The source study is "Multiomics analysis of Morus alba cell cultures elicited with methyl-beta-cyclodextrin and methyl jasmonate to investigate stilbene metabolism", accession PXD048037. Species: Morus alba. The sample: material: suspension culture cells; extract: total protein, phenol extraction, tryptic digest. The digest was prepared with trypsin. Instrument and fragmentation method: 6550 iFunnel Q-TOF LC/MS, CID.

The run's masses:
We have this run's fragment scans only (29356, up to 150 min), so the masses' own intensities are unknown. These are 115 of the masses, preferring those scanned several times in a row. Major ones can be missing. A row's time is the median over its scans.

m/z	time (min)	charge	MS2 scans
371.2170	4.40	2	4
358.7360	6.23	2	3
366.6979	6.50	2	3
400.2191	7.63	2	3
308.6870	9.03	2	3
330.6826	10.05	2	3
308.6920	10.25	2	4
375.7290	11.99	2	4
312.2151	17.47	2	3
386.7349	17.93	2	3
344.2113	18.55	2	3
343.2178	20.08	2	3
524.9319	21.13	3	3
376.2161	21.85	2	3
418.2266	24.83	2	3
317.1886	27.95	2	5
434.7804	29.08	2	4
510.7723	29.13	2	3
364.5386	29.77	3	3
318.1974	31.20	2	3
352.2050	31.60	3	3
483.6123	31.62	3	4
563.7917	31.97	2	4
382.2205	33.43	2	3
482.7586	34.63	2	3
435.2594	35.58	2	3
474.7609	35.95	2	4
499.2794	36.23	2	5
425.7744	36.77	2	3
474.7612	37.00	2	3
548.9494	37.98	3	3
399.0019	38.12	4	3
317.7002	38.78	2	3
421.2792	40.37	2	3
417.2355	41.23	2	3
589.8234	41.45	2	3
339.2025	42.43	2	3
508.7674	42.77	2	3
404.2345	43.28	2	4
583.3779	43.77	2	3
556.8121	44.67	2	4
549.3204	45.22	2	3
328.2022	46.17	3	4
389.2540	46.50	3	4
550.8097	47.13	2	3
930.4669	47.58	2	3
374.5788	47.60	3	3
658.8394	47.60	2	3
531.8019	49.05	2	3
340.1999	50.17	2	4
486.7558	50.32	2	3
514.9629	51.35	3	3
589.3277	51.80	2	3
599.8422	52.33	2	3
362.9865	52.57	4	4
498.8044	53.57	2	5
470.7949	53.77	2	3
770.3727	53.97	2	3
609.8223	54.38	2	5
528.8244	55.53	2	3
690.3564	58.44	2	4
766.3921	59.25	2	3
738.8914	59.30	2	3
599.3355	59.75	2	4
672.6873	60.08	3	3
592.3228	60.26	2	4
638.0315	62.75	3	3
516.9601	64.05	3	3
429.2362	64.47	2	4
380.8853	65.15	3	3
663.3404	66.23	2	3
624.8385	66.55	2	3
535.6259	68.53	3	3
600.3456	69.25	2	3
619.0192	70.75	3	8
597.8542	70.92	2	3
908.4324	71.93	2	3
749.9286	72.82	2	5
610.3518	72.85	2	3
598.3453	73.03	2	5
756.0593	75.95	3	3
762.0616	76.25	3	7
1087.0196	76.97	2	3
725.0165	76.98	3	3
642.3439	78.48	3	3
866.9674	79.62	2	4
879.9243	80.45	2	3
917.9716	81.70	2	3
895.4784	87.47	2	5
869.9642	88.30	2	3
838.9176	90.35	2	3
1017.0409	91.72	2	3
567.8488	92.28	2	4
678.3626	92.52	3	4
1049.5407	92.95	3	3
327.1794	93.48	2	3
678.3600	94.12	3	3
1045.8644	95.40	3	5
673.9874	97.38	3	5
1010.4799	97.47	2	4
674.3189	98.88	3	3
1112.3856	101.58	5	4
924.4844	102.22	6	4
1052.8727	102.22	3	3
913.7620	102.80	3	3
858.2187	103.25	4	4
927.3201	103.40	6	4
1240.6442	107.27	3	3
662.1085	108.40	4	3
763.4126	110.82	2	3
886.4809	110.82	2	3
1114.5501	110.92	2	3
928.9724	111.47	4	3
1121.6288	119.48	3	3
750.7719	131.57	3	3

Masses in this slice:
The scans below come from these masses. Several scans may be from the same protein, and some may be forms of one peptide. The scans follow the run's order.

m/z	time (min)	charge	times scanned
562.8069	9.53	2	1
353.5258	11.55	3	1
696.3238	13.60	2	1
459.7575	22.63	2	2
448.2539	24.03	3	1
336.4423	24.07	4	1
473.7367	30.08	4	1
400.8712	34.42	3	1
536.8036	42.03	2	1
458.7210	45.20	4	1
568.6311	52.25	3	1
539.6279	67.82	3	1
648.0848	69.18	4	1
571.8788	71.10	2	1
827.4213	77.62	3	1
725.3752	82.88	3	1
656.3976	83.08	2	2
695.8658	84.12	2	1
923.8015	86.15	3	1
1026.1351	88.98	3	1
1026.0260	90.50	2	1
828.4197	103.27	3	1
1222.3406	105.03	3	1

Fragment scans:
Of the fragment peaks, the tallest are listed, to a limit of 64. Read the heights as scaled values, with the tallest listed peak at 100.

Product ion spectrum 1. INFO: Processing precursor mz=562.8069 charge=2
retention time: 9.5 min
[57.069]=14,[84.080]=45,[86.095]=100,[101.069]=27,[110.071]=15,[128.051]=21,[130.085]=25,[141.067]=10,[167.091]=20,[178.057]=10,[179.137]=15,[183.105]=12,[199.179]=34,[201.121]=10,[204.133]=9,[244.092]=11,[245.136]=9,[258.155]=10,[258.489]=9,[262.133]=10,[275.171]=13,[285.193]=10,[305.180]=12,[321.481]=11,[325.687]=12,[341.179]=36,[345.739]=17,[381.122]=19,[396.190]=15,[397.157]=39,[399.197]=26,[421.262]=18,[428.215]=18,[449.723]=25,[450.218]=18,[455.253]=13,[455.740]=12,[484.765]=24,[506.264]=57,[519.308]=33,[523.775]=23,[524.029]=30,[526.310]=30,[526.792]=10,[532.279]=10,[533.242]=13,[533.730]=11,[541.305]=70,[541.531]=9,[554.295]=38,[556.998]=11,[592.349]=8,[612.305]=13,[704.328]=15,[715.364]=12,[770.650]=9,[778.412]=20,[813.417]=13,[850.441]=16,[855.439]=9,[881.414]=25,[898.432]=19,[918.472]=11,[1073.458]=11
Peak annotations:
86.095: imm. L/I
506.264: y8^2
84.080: imm. K-17
554.295: prec-17^2
199.179: a2
881.414: y7-17
130.085: y1-17
449.723: y7^2
898.432: y7
850.441: b7
110.071: imm. H
275.171: y2
Match: ILGHK(carb)EEQK (confidence 90%)
Protein: Dehydrin ERD10 (L484_011671, W9RF95, Morus notabilis)

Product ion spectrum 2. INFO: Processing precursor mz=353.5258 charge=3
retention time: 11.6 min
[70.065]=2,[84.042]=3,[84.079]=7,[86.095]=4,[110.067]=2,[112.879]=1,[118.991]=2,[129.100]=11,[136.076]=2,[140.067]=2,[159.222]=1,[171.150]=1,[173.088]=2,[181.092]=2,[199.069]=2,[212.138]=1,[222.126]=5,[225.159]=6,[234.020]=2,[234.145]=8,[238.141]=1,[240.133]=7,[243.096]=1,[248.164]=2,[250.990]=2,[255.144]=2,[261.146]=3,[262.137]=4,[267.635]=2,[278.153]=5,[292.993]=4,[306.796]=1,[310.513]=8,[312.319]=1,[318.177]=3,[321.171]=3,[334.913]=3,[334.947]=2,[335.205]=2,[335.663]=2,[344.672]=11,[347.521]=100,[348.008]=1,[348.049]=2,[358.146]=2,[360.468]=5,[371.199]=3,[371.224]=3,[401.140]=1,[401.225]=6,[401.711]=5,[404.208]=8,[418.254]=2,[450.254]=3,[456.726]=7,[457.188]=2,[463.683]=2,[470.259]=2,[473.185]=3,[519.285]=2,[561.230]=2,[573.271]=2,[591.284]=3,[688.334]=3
Peak annotations:
347.521: prec-18^3
129.100: y1-18
344.672: y6^2
404.208: b7-18^2
234.145: y2
84.079: imm. K-17
240.133: b2-18
456.726: b8^2
86.095: imm. L/I
591.284: y5
688.334: y6
371.199: y3
371.224: b3
84.042: imm. E-18
358.146: int(GYH)
136.076: imm. Y
110.067: imm. H
267.635: y4^2
573.271: y5-18
335.663: y6-18^2
70.065: imm. P
Match: EKLPGYHSK (confidence 98%)
Protein: Dehydrin ERD10 (L484_011671, W9RF95, Morus notabilis)

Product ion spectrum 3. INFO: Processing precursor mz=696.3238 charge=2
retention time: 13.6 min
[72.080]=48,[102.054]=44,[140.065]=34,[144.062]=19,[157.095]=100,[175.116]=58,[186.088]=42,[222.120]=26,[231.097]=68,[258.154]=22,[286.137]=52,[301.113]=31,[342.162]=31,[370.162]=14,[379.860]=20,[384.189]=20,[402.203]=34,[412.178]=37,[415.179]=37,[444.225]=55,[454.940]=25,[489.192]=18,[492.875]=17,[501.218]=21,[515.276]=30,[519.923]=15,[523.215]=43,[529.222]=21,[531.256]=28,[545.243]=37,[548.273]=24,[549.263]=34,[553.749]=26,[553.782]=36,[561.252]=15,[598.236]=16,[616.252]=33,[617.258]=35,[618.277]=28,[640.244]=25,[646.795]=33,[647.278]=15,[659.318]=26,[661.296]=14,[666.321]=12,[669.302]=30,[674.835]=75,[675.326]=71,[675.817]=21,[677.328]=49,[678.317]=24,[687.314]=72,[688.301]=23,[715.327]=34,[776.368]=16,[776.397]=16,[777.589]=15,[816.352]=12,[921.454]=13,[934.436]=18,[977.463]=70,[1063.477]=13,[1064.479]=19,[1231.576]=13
Peak annotations:
157.095: b2
687.314: prec-18^2
977.463: y9
175.116: y1
444.225: y3-17
286.137: b3
677.328: y5
72.080: imm. V
102.054: imm. E
545.243: y10-17^2
415.179: b4
715.327: b8
646.795: y12^2
616.252: b7
531.256: y4-17
618.277: y11^2
553.749: y10^2
659.318: y5-18
548.273: y4
529.222: b6
598.236: b7-18
776.397: y6
Match: VGEEGGSVESK(carb)DR (confidence 55%); else another sequence or form (confidence 45%)
Protein: Dehydrin ERD10 (L484_011671, W9RF95, Morus notabilis), if the peptide is right

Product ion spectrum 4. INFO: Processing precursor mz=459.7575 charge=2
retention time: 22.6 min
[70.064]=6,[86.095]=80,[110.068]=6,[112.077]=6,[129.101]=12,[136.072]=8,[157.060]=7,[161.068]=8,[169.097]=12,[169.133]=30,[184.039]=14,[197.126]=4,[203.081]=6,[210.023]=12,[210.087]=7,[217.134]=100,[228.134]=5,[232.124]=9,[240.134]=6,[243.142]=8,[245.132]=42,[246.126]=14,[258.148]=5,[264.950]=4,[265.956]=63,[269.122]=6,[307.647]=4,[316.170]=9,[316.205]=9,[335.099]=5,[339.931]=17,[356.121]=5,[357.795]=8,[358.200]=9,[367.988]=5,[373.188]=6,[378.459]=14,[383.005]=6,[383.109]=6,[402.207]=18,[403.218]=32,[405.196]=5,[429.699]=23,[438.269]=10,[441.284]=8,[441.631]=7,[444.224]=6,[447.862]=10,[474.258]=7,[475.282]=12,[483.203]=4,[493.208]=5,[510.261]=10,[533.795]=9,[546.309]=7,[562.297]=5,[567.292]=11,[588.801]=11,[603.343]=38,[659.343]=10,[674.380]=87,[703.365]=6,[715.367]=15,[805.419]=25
Peak annotations:
217.134: a2
674.380: y8
86.095: imm. L/I
245.132: b2
603.343: y7
403.218: y9^2
805.419: y9
475.282: y5
129.101: y1-18
316.170: b3
444.224: b5
373.188: b4
Match: LMAGAAGTVK (confidence 95%)
Protein: Succinate-semialdehyde dehydrogenase (L484_019242, W9RD35, Morus notabilis)

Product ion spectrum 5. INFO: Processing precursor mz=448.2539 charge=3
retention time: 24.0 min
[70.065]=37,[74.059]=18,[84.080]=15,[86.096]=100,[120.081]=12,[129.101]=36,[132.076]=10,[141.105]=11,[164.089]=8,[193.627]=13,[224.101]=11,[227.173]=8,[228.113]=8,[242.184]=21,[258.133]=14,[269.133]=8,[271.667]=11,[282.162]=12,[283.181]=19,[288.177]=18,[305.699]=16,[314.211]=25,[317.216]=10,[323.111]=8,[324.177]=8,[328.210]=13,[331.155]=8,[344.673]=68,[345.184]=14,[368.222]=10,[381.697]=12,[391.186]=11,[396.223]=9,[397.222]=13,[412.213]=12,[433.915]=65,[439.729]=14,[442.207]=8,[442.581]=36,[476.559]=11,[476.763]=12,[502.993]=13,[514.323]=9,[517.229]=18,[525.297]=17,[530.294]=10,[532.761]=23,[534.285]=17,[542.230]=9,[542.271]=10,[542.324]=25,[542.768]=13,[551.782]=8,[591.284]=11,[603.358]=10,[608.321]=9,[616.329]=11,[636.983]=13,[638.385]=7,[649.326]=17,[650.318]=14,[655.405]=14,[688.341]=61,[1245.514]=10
Peak annotations: no ion series assigned
Match: no peptide assigned

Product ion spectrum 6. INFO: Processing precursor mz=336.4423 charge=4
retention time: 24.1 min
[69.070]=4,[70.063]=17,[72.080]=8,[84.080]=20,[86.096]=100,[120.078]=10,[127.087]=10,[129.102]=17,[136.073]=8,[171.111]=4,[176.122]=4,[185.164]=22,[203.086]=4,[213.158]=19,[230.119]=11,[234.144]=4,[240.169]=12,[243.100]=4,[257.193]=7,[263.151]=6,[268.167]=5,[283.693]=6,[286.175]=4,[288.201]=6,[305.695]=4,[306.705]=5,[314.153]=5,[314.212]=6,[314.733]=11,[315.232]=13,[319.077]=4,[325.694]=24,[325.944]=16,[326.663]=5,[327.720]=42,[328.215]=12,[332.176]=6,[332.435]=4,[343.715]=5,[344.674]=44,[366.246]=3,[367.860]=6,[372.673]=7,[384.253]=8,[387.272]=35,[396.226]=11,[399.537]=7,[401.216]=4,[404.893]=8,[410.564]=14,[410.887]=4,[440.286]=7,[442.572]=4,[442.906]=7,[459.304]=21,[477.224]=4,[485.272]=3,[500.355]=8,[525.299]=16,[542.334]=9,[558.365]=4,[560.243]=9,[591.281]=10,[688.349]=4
Peak annotations: no ion series assigned
Match: unknown

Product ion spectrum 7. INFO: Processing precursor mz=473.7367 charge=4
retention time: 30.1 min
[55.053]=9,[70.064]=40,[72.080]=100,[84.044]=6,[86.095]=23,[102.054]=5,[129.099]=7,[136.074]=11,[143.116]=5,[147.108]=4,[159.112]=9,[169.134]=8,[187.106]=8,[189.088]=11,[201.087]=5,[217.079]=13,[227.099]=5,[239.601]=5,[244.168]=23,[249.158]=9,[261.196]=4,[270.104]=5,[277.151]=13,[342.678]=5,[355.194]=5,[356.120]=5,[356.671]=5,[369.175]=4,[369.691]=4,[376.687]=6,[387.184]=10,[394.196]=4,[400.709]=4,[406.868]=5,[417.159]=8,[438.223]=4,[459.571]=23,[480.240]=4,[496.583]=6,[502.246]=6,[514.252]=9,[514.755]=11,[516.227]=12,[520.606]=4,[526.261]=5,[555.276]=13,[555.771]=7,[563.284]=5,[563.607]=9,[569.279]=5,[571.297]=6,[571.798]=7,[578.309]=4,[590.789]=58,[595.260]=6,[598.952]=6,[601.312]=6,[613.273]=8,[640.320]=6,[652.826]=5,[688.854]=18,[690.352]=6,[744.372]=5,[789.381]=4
Peak annotations:
72.080: imm. V
590.789: y10^2
70.064: imm. P
244.168: y2
459.571: y12^3
688.854: y12^2
555.276: y9^2
217.079: int(SE)
516.227: b5
189.088: int(SE-28)
136.074: imm. Y
387.184: b4
159.112: a2
187.106: b2
417.159: int(SEAQ(deam))
613.273: b6
601.312: y5
595.260: b6-18
502.246: y4
84.044: imm. E-18
640.320: y11^2
102.054: imm. E
201.087: int(EA)
569.279: y15^3
526.261: y14^3
744.372: y13-18^2
355.194: y3-18
394.196: y10^3
369.691: y6^2
438.223: y7^2
369.175: b4-18
Match: VSEAQ(deam)PVAAYHHVEEPK (confidence 90%); else VSEAQPVAAYHHVEEPK at M+1 (confidence 5%)
Protein: Dehydrin ERD10 (L484_011671, W9RF95, Morus notabilis)

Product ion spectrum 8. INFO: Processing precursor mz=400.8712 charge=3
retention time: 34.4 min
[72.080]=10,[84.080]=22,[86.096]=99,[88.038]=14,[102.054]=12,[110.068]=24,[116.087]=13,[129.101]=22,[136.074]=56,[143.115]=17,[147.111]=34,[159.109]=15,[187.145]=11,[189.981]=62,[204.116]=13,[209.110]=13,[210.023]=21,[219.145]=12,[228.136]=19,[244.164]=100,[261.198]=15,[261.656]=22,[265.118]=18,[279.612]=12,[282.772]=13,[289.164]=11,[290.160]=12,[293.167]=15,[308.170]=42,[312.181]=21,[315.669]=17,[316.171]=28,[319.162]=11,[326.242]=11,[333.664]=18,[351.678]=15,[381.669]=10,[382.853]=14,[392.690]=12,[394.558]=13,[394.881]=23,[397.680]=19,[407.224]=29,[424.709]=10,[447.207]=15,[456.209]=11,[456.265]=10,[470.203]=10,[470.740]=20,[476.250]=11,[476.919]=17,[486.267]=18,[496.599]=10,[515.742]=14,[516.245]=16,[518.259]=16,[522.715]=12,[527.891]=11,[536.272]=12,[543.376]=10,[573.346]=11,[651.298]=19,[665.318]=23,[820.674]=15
Peak annotations:
244.164: y2
86.096: imm. L/I
136.074: imm. Y
308.170: b3
147.111: y1
407.224: y3
110.068: imm. H
665.318: b6
129.101: y1-18
84.080: imm. K-17
397.680: b7^2
651.298: y5
143.115: a2
516.245: y8^2 iso1
518.259: y4-18
447.207: y7^2
88.038: imm. D
515.742: y8^2
204.116: y3^2
290.160: b3-18
536.272: y4
102.054: imm. E
470.203: b8-18^2
381.669: y6-18^2
Match: GLHIEDEYPK (confidence 90%)
Protein: Uncharacterized protein (L484_010796, W9SIL0, Morus notabilis)

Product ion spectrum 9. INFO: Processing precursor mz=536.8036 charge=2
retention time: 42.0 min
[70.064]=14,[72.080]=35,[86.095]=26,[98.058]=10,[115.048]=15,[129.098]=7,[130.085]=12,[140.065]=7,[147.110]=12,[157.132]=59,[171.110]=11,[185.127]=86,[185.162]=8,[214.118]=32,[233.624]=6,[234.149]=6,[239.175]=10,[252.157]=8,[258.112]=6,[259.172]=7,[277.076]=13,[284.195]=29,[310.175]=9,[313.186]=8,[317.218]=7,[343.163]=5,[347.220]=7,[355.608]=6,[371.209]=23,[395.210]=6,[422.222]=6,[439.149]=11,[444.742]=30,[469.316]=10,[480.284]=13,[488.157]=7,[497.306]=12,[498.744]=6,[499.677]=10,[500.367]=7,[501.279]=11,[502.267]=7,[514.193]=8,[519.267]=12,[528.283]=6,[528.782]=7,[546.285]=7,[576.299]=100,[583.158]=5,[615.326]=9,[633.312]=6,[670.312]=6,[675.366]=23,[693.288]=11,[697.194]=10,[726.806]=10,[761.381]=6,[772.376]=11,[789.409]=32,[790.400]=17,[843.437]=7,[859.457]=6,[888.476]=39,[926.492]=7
Peak annotations:
576.299: y6
185.127: b2
157.132: a2
888.476: y9
72.080: imm. V
789.409: y8
214.118: int(VN)
444.742: y9^2
284.195: b3
86.095: imm. L/I
675.366: y7
480.284: b5-17
130.085: y1-17
519.267: y5
497.306: b5
772.376: y8-17
501.279: y10^2
313.186: int(VNV)
528.782: prec-17^2 iso1
926.492: b10
528.283: prec-17^2
395.210: y8^2
234.149: y2
343.163: int(GGDL)
Match: ALVNVGGDLSK (confidence 99%)
Protein: transaldolase (L484_019027, W9RGJ1, Morus notabilis)

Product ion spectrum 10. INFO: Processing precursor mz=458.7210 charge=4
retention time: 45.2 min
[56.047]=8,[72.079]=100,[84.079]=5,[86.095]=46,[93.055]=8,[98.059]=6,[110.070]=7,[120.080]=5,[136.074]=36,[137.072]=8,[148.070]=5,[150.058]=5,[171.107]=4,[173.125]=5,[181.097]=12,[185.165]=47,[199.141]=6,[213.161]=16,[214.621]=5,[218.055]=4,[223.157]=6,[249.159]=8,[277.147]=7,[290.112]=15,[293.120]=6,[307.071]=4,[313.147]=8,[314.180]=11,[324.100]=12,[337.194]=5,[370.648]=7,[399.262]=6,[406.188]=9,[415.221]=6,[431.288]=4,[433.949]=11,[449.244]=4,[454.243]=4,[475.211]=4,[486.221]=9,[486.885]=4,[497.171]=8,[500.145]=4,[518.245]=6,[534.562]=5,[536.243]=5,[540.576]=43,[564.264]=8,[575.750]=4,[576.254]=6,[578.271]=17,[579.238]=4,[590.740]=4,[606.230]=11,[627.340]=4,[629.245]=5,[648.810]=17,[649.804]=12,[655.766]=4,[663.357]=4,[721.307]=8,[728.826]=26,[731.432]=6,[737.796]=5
Peak annotations:
72.079: imm. V
185.165: a2
86.095: imm. L/I
540.576: y13^3
136.074: imm. Y
728.826: y12^2
578.271: y14^3
648.810: y11^2
213.161: b2
324.100: int(YC(cam))
314.180: y5^2
486.221: y12^3
110.070: imm. H
277.147: y7^3
518.245: b4-18
415.221: y7^2
536.243: b4
Match: VLYC(cam)GIC(cam)HSDLHMVK (confidence 80%); else another sequence or form (confidence 20%)
Protein: mannitol dehydrogenase (L484_002334, W9R066, Morus notabilis), if the peptide is right

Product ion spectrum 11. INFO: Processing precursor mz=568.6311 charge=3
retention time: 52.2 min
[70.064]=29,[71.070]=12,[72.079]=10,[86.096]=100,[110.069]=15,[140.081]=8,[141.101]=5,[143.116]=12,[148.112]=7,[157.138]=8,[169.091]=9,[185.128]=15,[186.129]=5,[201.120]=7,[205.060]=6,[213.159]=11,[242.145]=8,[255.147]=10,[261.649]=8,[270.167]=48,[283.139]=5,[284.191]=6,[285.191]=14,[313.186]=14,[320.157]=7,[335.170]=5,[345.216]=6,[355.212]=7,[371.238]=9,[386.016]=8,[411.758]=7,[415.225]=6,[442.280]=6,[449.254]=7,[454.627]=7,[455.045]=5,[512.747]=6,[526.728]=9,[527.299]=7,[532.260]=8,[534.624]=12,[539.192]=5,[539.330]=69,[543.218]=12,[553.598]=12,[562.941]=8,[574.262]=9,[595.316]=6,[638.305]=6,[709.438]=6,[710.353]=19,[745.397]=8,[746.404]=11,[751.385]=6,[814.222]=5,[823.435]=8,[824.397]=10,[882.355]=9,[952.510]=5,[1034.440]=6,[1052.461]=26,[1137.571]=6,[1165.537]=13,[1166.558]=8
Peak annotations:
86.096: imm. L/I
539.330: y5
270.167: y5^2
70.064: imm. P
1052.461: b10
110.069: imm. H
1165.537: b11
255.147: y2-17
72.079: imm. V
574.262: b11-18^2
882.355: b8
371.238: y3
526.728: b10^2
411.758: y8^2
709.438: y7
1034.440: b10-18
442.280: y4
283.139: b3-18
Match: SNVHAEDELGLPAVPR (confidence 90%)
Protein: Charged multivesicular body protein 5 (L484_012595, W9R7A4, Morus notabilis)

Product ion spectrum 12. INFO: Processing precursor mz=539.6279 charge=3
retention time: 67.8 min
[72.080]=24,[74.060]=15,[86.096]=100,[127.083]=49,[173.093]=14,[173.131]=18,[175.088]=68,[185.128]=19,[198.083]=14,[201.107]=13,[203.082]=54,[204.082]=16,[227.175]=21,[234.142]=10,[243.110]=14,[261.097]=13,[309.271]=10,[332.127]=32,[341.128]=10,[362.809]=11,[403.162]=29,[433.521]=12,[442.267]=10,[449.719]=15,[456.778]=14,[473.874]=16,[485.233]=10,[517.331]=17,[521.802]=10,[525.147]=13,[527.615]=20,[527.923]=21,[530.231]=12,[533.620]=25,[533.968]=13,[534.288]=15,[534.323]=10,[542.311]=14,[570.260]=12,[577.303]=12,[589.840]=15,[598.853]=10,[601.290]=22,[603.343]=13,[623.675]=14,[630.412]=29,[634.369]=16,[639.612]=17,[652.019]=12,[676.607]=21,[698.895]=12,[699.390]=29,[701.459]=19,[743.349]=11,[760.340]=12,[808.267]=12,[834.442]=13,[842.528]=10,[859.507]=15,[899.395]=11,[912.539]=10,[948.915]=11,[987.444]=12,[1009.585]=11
Peak annotations:
86.096: imm. L/I
175.088: a2
203.082: b2
332.127: b3
699.390: y15-17^2
403.162: b4
630.412: y6
533.620: prec-18^3
227.175: int(IL)
701.459: y7
185.128: int(AI)
517.331: y5
634.369: y14-18^2
74.060: y1^2
859.507: y9
456.778: y10-18^2
542.311: y12-18^2
698.895: y15-18^2
987.444: b11
899.395: b10-17
912.539: y10-18
598.853: y13-18^2
234.142: y2
Match: AMEAIGNAGTAIGILSK (confidence 99%)
Protein: Proteasome subunit alpha type (L484_017207, W9R3I6, Morus notabilis)

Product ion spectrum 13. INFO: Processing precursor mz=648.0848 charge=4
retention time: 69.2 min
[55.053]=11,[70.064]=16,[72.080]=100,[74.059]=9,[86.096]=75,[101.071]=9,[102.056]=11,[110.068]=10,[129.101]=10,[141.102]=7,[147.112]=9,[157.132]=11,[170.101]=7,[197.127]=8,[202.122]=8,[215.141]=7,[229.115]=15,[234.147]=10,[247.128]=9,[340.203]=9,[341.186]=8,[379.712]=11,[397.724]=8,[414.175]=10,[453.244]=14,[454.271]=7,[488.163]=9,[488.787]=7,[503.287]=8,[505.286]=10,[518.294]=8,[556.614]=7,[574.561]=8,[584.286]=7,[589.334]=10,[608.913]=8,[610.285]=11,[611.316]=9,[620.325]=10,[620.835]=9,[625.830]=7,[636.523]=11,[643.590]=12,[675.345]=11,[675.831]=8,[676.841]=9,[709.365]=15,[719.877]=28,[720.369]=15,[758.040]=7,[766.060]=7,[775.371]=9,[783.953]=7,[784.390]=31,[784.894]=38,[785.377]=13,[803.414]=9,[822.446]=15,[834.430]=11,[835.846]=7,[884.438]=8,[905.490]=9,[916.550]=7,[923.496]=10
Peak annotations:
72.080: imm. V
86.096: imm. L/I
784.894: y16^2 iso1
784.390: y16^2
719.877: y15^2
70.064: imm. P
822.446: b7
709.365: b6
453.244: b8-18^2
643.590: prec-18^4
675.345: y14-18^2
129.101: y1-18
414.175: b3
923.496: b8
620.325: y13^2
234.147: y2
147.112: y1
905.490: b8-18
74.059: y1^2
101.071: imm. Q
803.414: y9
775.371: y16-18^2
611.316: y13-18^2
518.294: y6
675.831: y14-17^2
197.127: int(PV)
884.438: y18^2
Match: FEHPVVLTVEAQAEHVGDLGGGLSK (confidence 90%)
Protein: YbaK/aminoacyl-tRNA synthetase-associated domain-containing protein (L484_020173, W9QVS0, Morus notabilis)

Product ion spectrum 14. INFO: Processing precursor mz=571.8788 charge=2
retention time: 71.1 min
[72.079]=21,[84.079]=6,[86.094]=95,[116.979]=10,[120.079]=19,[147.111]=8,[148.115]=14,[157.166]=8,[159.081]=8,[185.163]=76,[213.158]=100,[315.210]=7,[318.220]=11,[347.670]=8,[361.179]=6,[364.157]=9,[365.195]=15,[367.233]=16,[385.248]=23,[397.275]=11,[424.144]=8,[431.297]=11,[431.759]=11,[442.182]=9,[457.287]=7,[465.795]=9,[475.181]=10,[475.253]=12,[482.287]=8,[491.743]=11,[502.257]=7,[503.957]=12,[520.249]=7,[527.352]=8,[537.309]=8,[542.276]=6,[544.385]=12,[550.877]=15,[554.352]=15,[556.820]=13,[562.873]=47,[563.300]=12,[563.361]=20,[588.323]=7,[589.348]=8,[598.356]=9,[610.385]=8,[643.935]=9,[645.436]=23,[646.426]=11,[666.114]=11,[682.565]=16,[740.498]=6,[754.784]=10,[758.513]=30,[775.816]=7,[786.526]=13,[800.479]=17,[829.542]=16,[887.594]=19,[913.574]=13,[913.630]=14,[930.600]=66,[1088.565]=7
Peak annotations:
213.158: b2
86.094: imm. L/I
185.163: a2
930.600: y8
562.873: prec-18^2
758.513: y6
645.436: y5
385.248: b4
72.079: imm. V
563.361: prec-17^2
367.233: b4-18
829.542: y7
913.574: y8-17
544.385: y4
431.297: y3
318.220: y2
465.795: y8^2
147.111: y1
527.352: y4-17
457.287: y8-17^2
740.498: y6-18
Match: VITALTLLK(carb)K (confidence 80%); else VITALTLLKK(carb) (confidence 10%)
Protein: Proteasome subunit beta (L484_017699, W9SWZ3, Morus notabilis)

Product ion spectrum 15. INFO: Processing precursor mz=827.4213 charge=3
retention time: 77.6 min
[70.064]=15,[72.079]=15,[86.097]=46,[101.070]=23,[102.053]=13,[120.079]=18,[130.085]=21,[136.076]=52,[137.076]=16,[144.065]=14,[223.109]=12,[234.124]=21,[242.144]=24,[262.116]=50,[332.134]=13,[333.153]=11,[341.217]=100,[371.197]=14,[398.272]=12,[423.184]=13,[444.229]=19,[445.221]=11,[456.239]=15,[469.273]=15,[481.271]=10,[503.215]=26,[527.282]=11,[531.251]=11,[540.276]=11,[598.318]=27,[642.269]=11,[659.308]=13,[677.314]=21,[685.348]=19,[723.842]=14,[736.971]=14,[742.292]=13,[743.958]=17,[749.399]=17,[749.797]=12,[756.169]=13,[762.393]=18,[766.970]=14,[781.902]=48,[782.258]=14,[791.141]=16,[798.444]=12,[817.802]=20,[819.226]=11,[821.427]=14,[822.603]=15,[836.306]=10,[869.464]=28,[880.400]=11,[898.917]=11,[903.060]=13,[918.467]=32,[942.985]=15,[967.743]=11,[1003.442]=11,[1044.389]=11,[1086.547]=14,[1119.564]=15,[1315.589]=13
Peak annotations:
341.217: y3
136.076: imm. Y
262.116: b2
781.902: y15^2
86.097: imm. L/I
918.467: b9
869.464: y9
598.318: y6
101.070: imm. Q
130.085: y1-17
677.314: b7
234.124: a2
685.348: y7
120.079: imm. F
70.064: imm. P
72.079: imm. V
1119.564: y11
456.239: y4
942.985: y18-18^2
1086.547: b11
821.427: prec-18^3
659.308: b7-18
798.444: y8
527.282: y5
531.251: int(PAFQS)
Match: NFSTAGVIQPAFQSYALSAADPPK (confidence 99%)
Protein: SHSP domain-containing protein (L484_020098, W9RLQ2, Morus notabilis)

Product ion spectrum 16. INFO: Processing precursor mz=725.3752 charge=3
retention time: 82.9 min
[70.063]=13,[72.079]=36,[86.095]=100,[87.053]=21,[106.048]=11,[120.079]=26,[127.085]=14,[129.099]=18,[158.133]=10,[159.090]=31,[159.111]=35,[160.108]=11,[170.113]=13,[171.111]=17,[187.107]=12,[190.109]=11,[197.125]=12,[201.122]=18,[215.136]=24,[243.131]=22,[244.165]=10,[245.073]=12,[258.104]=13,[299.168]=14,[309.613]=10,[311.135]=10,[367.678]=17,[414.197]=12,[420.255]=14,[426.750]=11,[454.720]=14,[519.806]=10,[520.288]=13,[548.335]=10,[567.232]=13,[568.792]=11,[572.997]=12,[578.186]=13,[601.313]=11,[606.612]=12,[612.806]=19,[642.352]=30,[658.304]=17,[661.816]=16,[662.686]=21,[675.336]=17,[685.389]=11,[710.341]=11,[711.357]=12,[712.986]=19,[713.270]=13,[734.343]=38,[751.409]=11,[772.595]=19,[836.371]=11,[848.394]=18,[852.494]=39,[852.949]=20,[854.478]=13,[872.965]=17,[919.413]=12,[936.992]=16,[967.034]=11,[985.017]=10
Peak annotations: no ion series assigned
Match: unassigned

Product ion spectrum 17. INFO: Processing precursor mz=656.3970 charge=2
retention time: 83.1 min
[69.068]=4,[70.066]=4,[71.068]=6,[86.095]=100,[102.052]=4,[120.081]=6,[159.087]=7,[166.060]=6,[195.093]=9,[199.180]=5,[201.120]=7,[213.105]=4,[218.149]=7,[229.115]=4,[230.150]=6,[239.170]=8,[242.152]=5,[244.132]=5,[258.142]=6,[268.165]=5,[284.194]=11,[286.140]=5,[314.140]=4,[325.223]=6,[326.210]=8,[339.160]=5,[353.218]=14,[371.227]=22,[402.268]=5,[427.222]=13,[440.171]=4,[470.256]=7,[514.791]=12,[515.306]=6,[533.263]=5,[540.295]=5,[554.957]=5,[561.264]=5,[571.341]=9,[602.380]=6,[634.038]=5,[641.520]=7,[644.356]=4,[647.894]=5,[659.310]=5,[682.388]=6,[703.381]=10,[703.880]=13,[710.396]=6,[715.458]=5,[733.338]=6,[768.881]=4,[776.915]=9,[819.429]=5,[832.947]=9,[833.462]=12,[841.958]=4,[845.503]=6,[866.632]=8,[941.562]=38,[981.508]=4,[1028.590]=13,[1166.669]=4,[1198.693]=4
Peak annotations: no ion series assigned
Match: none found

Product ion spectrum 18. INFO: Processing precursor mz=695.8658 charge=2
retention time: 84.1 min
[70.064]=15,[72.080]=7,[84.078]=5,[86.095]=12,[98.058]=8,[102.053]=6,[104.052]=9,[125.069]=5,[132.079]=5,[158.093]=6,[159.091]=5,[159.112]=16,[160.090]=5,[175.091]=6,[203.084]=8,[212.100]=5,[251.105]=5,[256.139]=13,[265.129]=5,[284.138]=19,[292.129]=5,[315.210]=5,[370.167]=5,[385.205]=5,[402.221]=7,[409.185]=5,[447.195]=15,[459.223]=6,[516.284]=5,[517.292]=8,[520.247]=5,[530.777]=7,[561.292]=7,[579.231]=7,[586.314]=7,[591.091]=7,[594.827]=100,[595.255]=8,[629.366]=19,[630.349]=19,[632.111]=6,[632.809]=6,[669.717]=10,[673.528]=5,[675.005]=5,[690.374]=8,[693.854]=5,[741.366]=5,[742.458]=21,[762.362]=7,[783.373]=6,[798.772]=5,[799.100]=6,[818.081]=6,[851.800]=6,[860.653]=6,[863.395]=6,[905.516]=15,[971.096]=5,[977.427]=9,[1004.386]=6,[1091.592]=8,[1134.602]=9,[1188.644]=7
Peak annotations:
594.827: y10^2
742.458: y7
284.138: int(PW)
629.366: y6
630.349: y11^2
905.516: y8
70.064: imm. P
86.095: imm. L/I
104.052: imm. M
203.084: b2
1091.592: y9
1188.644: y10
586.314: y10-17^2
72.080: imm. V
762.362: b6
175.091: a2
158.093: y1-17
159.091: imm. W
516.284: y5
Match: MAPWYLLNAVGR (confidence 99%)
Protein: Uncharacterized protein (L484_010796, W9SIL0, Morus notabilis)

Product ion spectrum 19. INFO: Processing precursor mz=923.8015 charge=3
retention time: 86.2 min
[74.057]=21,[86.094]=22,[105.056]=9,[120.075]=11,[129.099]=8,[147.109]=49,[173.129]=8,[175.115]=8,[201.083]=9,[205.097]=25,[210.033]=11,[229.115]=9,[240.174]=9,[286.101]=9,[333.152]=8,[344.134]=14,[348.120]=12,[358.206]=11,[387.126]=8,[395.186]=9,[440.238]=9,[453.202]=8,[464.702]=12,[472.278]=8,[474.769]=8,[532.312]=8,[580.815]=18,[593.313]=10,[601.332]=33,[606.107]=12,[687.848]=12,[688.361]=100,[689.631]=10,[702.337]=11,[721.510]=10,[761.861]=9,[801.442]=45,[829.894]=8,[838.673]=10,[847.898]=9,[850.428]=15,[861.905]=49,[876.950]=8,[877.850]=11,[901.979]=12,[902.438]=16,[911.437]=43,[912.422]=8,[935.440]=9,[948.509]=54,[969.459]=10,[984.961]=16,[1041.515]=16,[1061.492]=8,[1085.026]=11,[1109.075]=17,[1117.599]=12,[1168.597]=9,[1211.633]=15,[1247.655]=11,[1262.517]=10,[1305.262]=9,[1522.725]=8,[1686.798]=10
Peak annotations:
688.361: y7
948.509: y9
861.905: b16^2
801.442: y8
911.437: b17^2
601.332: y6
205.097: a2
86.094: imm. L/I
1109.075: y21-17^2
1041.515: b19^2
984.961: b18^2
902.438: b17-18^2
1211.633: y23^2
1117.599: y21^2
348.120: b3
1247.655: y12
1085.026: b20^2
761.861: b14^2
229.115: int(EV)
1522.725: b14
Match: TMDSTSLTSDKLELAEVFLSPSGNVK (confidence 90%)
Protein: Proteasome subunit alpha type (L484_017207, W9R3I6, Morus notabilis)

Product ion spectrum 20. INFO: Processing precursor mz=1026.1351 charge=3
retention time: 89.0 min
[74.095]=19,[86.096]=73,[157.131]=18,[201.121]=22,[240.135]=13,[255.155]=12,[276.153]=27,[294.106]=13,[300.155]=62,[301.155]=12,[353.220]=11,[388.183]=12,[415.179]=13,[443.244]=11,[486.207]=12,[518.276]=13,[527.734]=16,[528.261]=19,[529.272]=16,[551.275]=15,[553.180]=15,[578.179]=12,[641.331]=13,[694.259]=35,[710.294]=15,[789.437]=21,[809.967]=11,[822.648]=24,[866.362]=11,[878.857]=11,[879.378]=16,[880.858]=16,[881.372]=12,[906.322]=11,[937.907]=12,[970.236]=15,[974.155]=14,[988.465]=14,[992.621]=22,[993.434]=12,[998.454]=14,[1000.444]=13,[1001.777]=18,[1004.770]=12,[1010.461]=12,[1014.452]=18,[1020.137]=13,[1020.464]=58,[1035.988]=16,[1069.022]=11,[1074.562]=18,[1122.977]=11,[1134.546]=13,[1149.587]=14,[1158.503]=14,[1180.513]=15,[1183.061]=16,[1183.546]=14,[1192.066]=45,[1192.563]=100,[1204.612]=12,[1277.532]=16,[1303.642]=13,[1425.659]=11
Peak annotations: no ion series assigned
Match: none found

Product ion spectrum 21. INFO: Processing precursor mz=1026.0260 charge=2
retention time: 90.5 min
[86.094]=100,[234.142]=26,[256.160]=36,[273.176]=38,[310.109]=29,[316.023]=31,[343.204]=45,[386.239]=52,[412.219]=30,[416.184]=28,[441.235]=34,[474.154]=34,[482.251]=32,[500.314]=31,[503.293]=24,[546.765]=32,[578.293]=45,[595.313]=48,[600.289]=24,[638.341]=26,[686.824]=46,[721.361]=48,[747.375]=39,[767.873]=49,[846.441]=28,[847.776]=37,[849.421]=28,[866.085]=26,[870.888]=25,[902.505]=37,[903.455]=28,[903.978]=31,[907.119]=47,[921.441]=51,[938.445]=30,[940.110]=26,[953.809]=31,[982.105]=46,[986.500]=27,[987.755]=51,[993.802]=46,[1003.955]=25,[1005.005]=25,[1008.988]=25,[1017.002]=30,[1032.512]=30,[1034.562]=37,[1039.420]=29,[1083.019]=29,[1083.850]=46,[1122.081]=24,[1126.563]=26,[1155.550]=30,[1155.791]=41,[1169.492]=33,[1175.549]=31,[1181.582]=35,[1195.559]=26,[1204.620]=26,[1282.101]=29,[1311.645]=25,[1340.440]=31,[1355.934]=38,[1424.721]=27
Peak annotations: no ion series assigned
Match: none found

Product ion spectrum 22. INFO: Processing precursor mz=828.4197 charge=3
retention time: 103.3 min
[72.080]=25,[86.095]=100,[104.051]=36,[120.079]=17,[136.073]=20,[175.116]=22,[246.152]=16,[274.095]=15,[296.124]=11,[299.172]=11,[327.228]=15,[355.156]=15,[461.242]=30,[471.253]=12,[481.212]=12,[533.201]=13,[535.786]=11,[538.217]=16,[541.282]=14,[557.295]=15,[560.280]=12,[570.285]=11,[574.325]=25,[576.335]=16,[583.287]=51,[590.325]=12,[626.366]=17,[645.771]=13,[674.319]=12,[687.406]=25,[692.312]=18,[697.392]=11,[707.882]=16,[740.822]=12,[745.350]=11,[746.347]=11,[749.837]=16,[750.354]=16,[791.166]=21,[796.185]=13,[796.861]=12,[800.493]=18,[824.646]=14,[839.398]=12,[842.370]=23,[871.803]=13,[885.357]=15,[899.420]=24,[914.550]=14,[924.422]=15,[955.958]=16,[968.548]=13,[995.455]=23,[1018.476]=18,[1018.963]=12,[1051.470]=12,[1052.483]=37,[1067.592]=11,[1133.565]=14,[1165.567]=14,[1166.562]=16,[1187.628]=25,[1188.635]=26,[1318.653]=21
Peak annotations:
86.095: imm. L/I
583.287: b12^2
1052.483: b11
104.051: imm. M
461.242: y4
1188.635: y11 iso1
574.325: y5
687.406: y6
1187.628: y11
72.080: imm. V
995.455: b10
842.370: b17^2
175.116: y1
1318.653: y12
692.312: b14^2
800.493: y7
246.152: y2
749.837: b15^2
1166.562: b12 iso1
707.882: y13-17^2
557.295: y5-17
924.422: b9
914.550: y8
1165.567: b12
968.548: y9-17
481.212: b4
740.822: b15-18^2
Match: IDDHVACAVAGIMSDANILINTAR (confidence 99%)
Protein: Proteasome subunit alpha type (L484_017207, W9R3I6, Morus notabilis)

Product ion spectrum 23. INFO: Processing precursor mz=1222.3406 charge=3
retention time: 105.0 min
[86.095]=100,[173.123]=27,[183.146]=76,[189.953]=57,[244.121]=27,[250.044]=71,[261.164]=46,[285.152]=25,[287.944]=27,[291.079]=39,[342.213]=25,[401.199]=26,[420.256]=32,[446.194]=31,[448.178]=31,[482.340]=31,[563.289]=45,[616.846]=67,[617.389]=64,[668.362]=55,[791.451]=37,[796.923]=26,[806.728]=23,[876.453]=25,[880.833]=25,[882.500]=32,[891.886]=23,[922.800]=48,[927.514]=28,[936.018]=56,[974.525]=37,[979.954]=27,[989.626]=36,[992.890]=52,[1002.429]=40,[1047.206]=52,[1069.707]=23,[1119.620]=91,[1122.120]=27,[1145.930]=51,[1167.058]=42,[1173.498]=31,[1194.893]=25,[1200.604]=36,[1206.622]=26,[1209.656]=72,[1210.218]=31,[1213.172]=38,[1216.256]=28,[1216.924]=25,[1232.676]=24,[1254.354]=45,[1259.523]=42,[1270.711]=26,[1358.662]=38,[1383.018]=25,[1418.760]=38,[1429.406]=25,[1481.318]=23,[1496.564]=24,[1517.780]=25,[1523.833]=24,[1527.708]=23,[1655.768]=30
Peak annotations:
86.095: imm. L/I
1119.620: y10
616.846: y11^2
936.018: y17^2
1418.760: y13
927.514: y17-17^2
796.923: b15-18^2
1517.780: y28^2
1523.833: b14
1232.676: y11
Match: IVLAAYGVEHEELVSIAEPLLADLPAVPRPEEPK (confidence 60%); else another sequence or form (confidence 40%)
Protein: Complex III subunit II (L484_005495, W9QJ01, Morus notabilis), if the peptide is right

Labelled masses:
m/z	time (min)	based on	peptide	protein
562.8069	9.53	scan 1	ILGHK(carb)EEQK	Dehydrin ERD10 (W9RF95)
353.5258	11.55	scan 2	EKLPGYHSK	Dehydrin ERD10 (W9RF95)
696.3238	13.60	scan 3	VGEEGGSVESK(carb)DR (uncertain)	Dehydrin ERD10 (W9RF95), if the peptide is right
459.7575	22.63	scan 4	LMAGAAGTVK	Succinate-semialdehyde dehydrogenase (W9RD35)
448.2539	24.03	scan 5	unlabelled	-
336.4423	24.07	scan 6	unlabelled	-
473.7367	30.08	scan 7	VSEAQ(deam)PVAAYHHVEEPK	Dehydrin ERD10 (W9RF95)
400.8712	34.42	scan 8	GLHIEDEYPK	Uncharacterized protein (W9SIL0)
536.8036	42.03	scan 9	ALVNVGGDLSK	transaldolase (W9RGJ1)
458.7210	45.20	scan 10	VLYC(cam)GIC(cam)HSDLHMVK (uncertain)	mannitol dehydrogenase (W9R066), if the peptide is right
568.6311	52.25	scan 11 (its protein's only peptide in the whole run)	SNVHAEDELGLPAVPR	Charged multivesicular body protein 5 (W9R7A4) (rests on one peptide)
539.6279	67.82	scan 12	AMEAIGNAGTAIGILSK	Proteasome subunit alpha type (W9R3I6)
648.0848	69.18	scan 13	FEHPVVLTVEAQAEHVGDLGGGLSK	YbaK/aminoacyl-tRNA synthetase-associated domain-containing protein (W9QVS0)
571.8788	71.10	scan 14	VITALTLLK(carb)K (site uncertain)	Proteasome subunit beta (W9SWZ3)
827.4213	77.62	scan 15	NFSTAGVIQPAFQSYALSAADPPK	SHSP domain-containing protein (W9RLQ2)
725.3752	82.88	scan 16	unlabelled	-
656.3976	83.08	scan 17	unlabelled	-
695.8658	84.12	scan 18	MAPWYLLNAVGR	Uncharacterized protein (W9SIL0)
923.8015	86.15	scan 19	TMDSTSLTSDKLELAEVFLSPSGNVK	Proteasome subunit alpha type (W9R3I6)
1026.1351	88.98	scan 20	unlabelled	-
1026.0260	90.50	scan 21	unlabelled	-
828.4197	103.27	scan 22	IDDHVACAVAGIMSDANILINTAR	Proteasome subunit alpha type (W9R3I6)
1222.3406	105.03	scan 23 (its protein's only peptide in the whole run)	IVLAAYGVEHEELVSIAEPLLADLPAVPRPEEPK (uncertain)	Complex III subunit II (W9QJ01), if the peptide is right (rests on one peptide)

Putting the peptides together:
- Scans 1, 2 and 7: 3 peptides of Dehydrin ERD10 (L484_011671, W9RF95, Morus notabilis). These scans cover residues 70-86, 136-144 and 228-236 of its 252 residues. Scan 3 may belong here too.
- Scans 8 and 18: 2 peptides of Uncharacterized protein (L484_010796, W9SIL0, Morus notabilis). These scans cover residues 121-132 and 194-203 of its 267 residues.
- Scans 12, 19 and 22: 3 peptides of Proteasome subunit alpha type (L484_017207, W9R3I6, Morus notabilis). These scans cover residues 24-40, 68-91 and 199-224 of its 250 residues.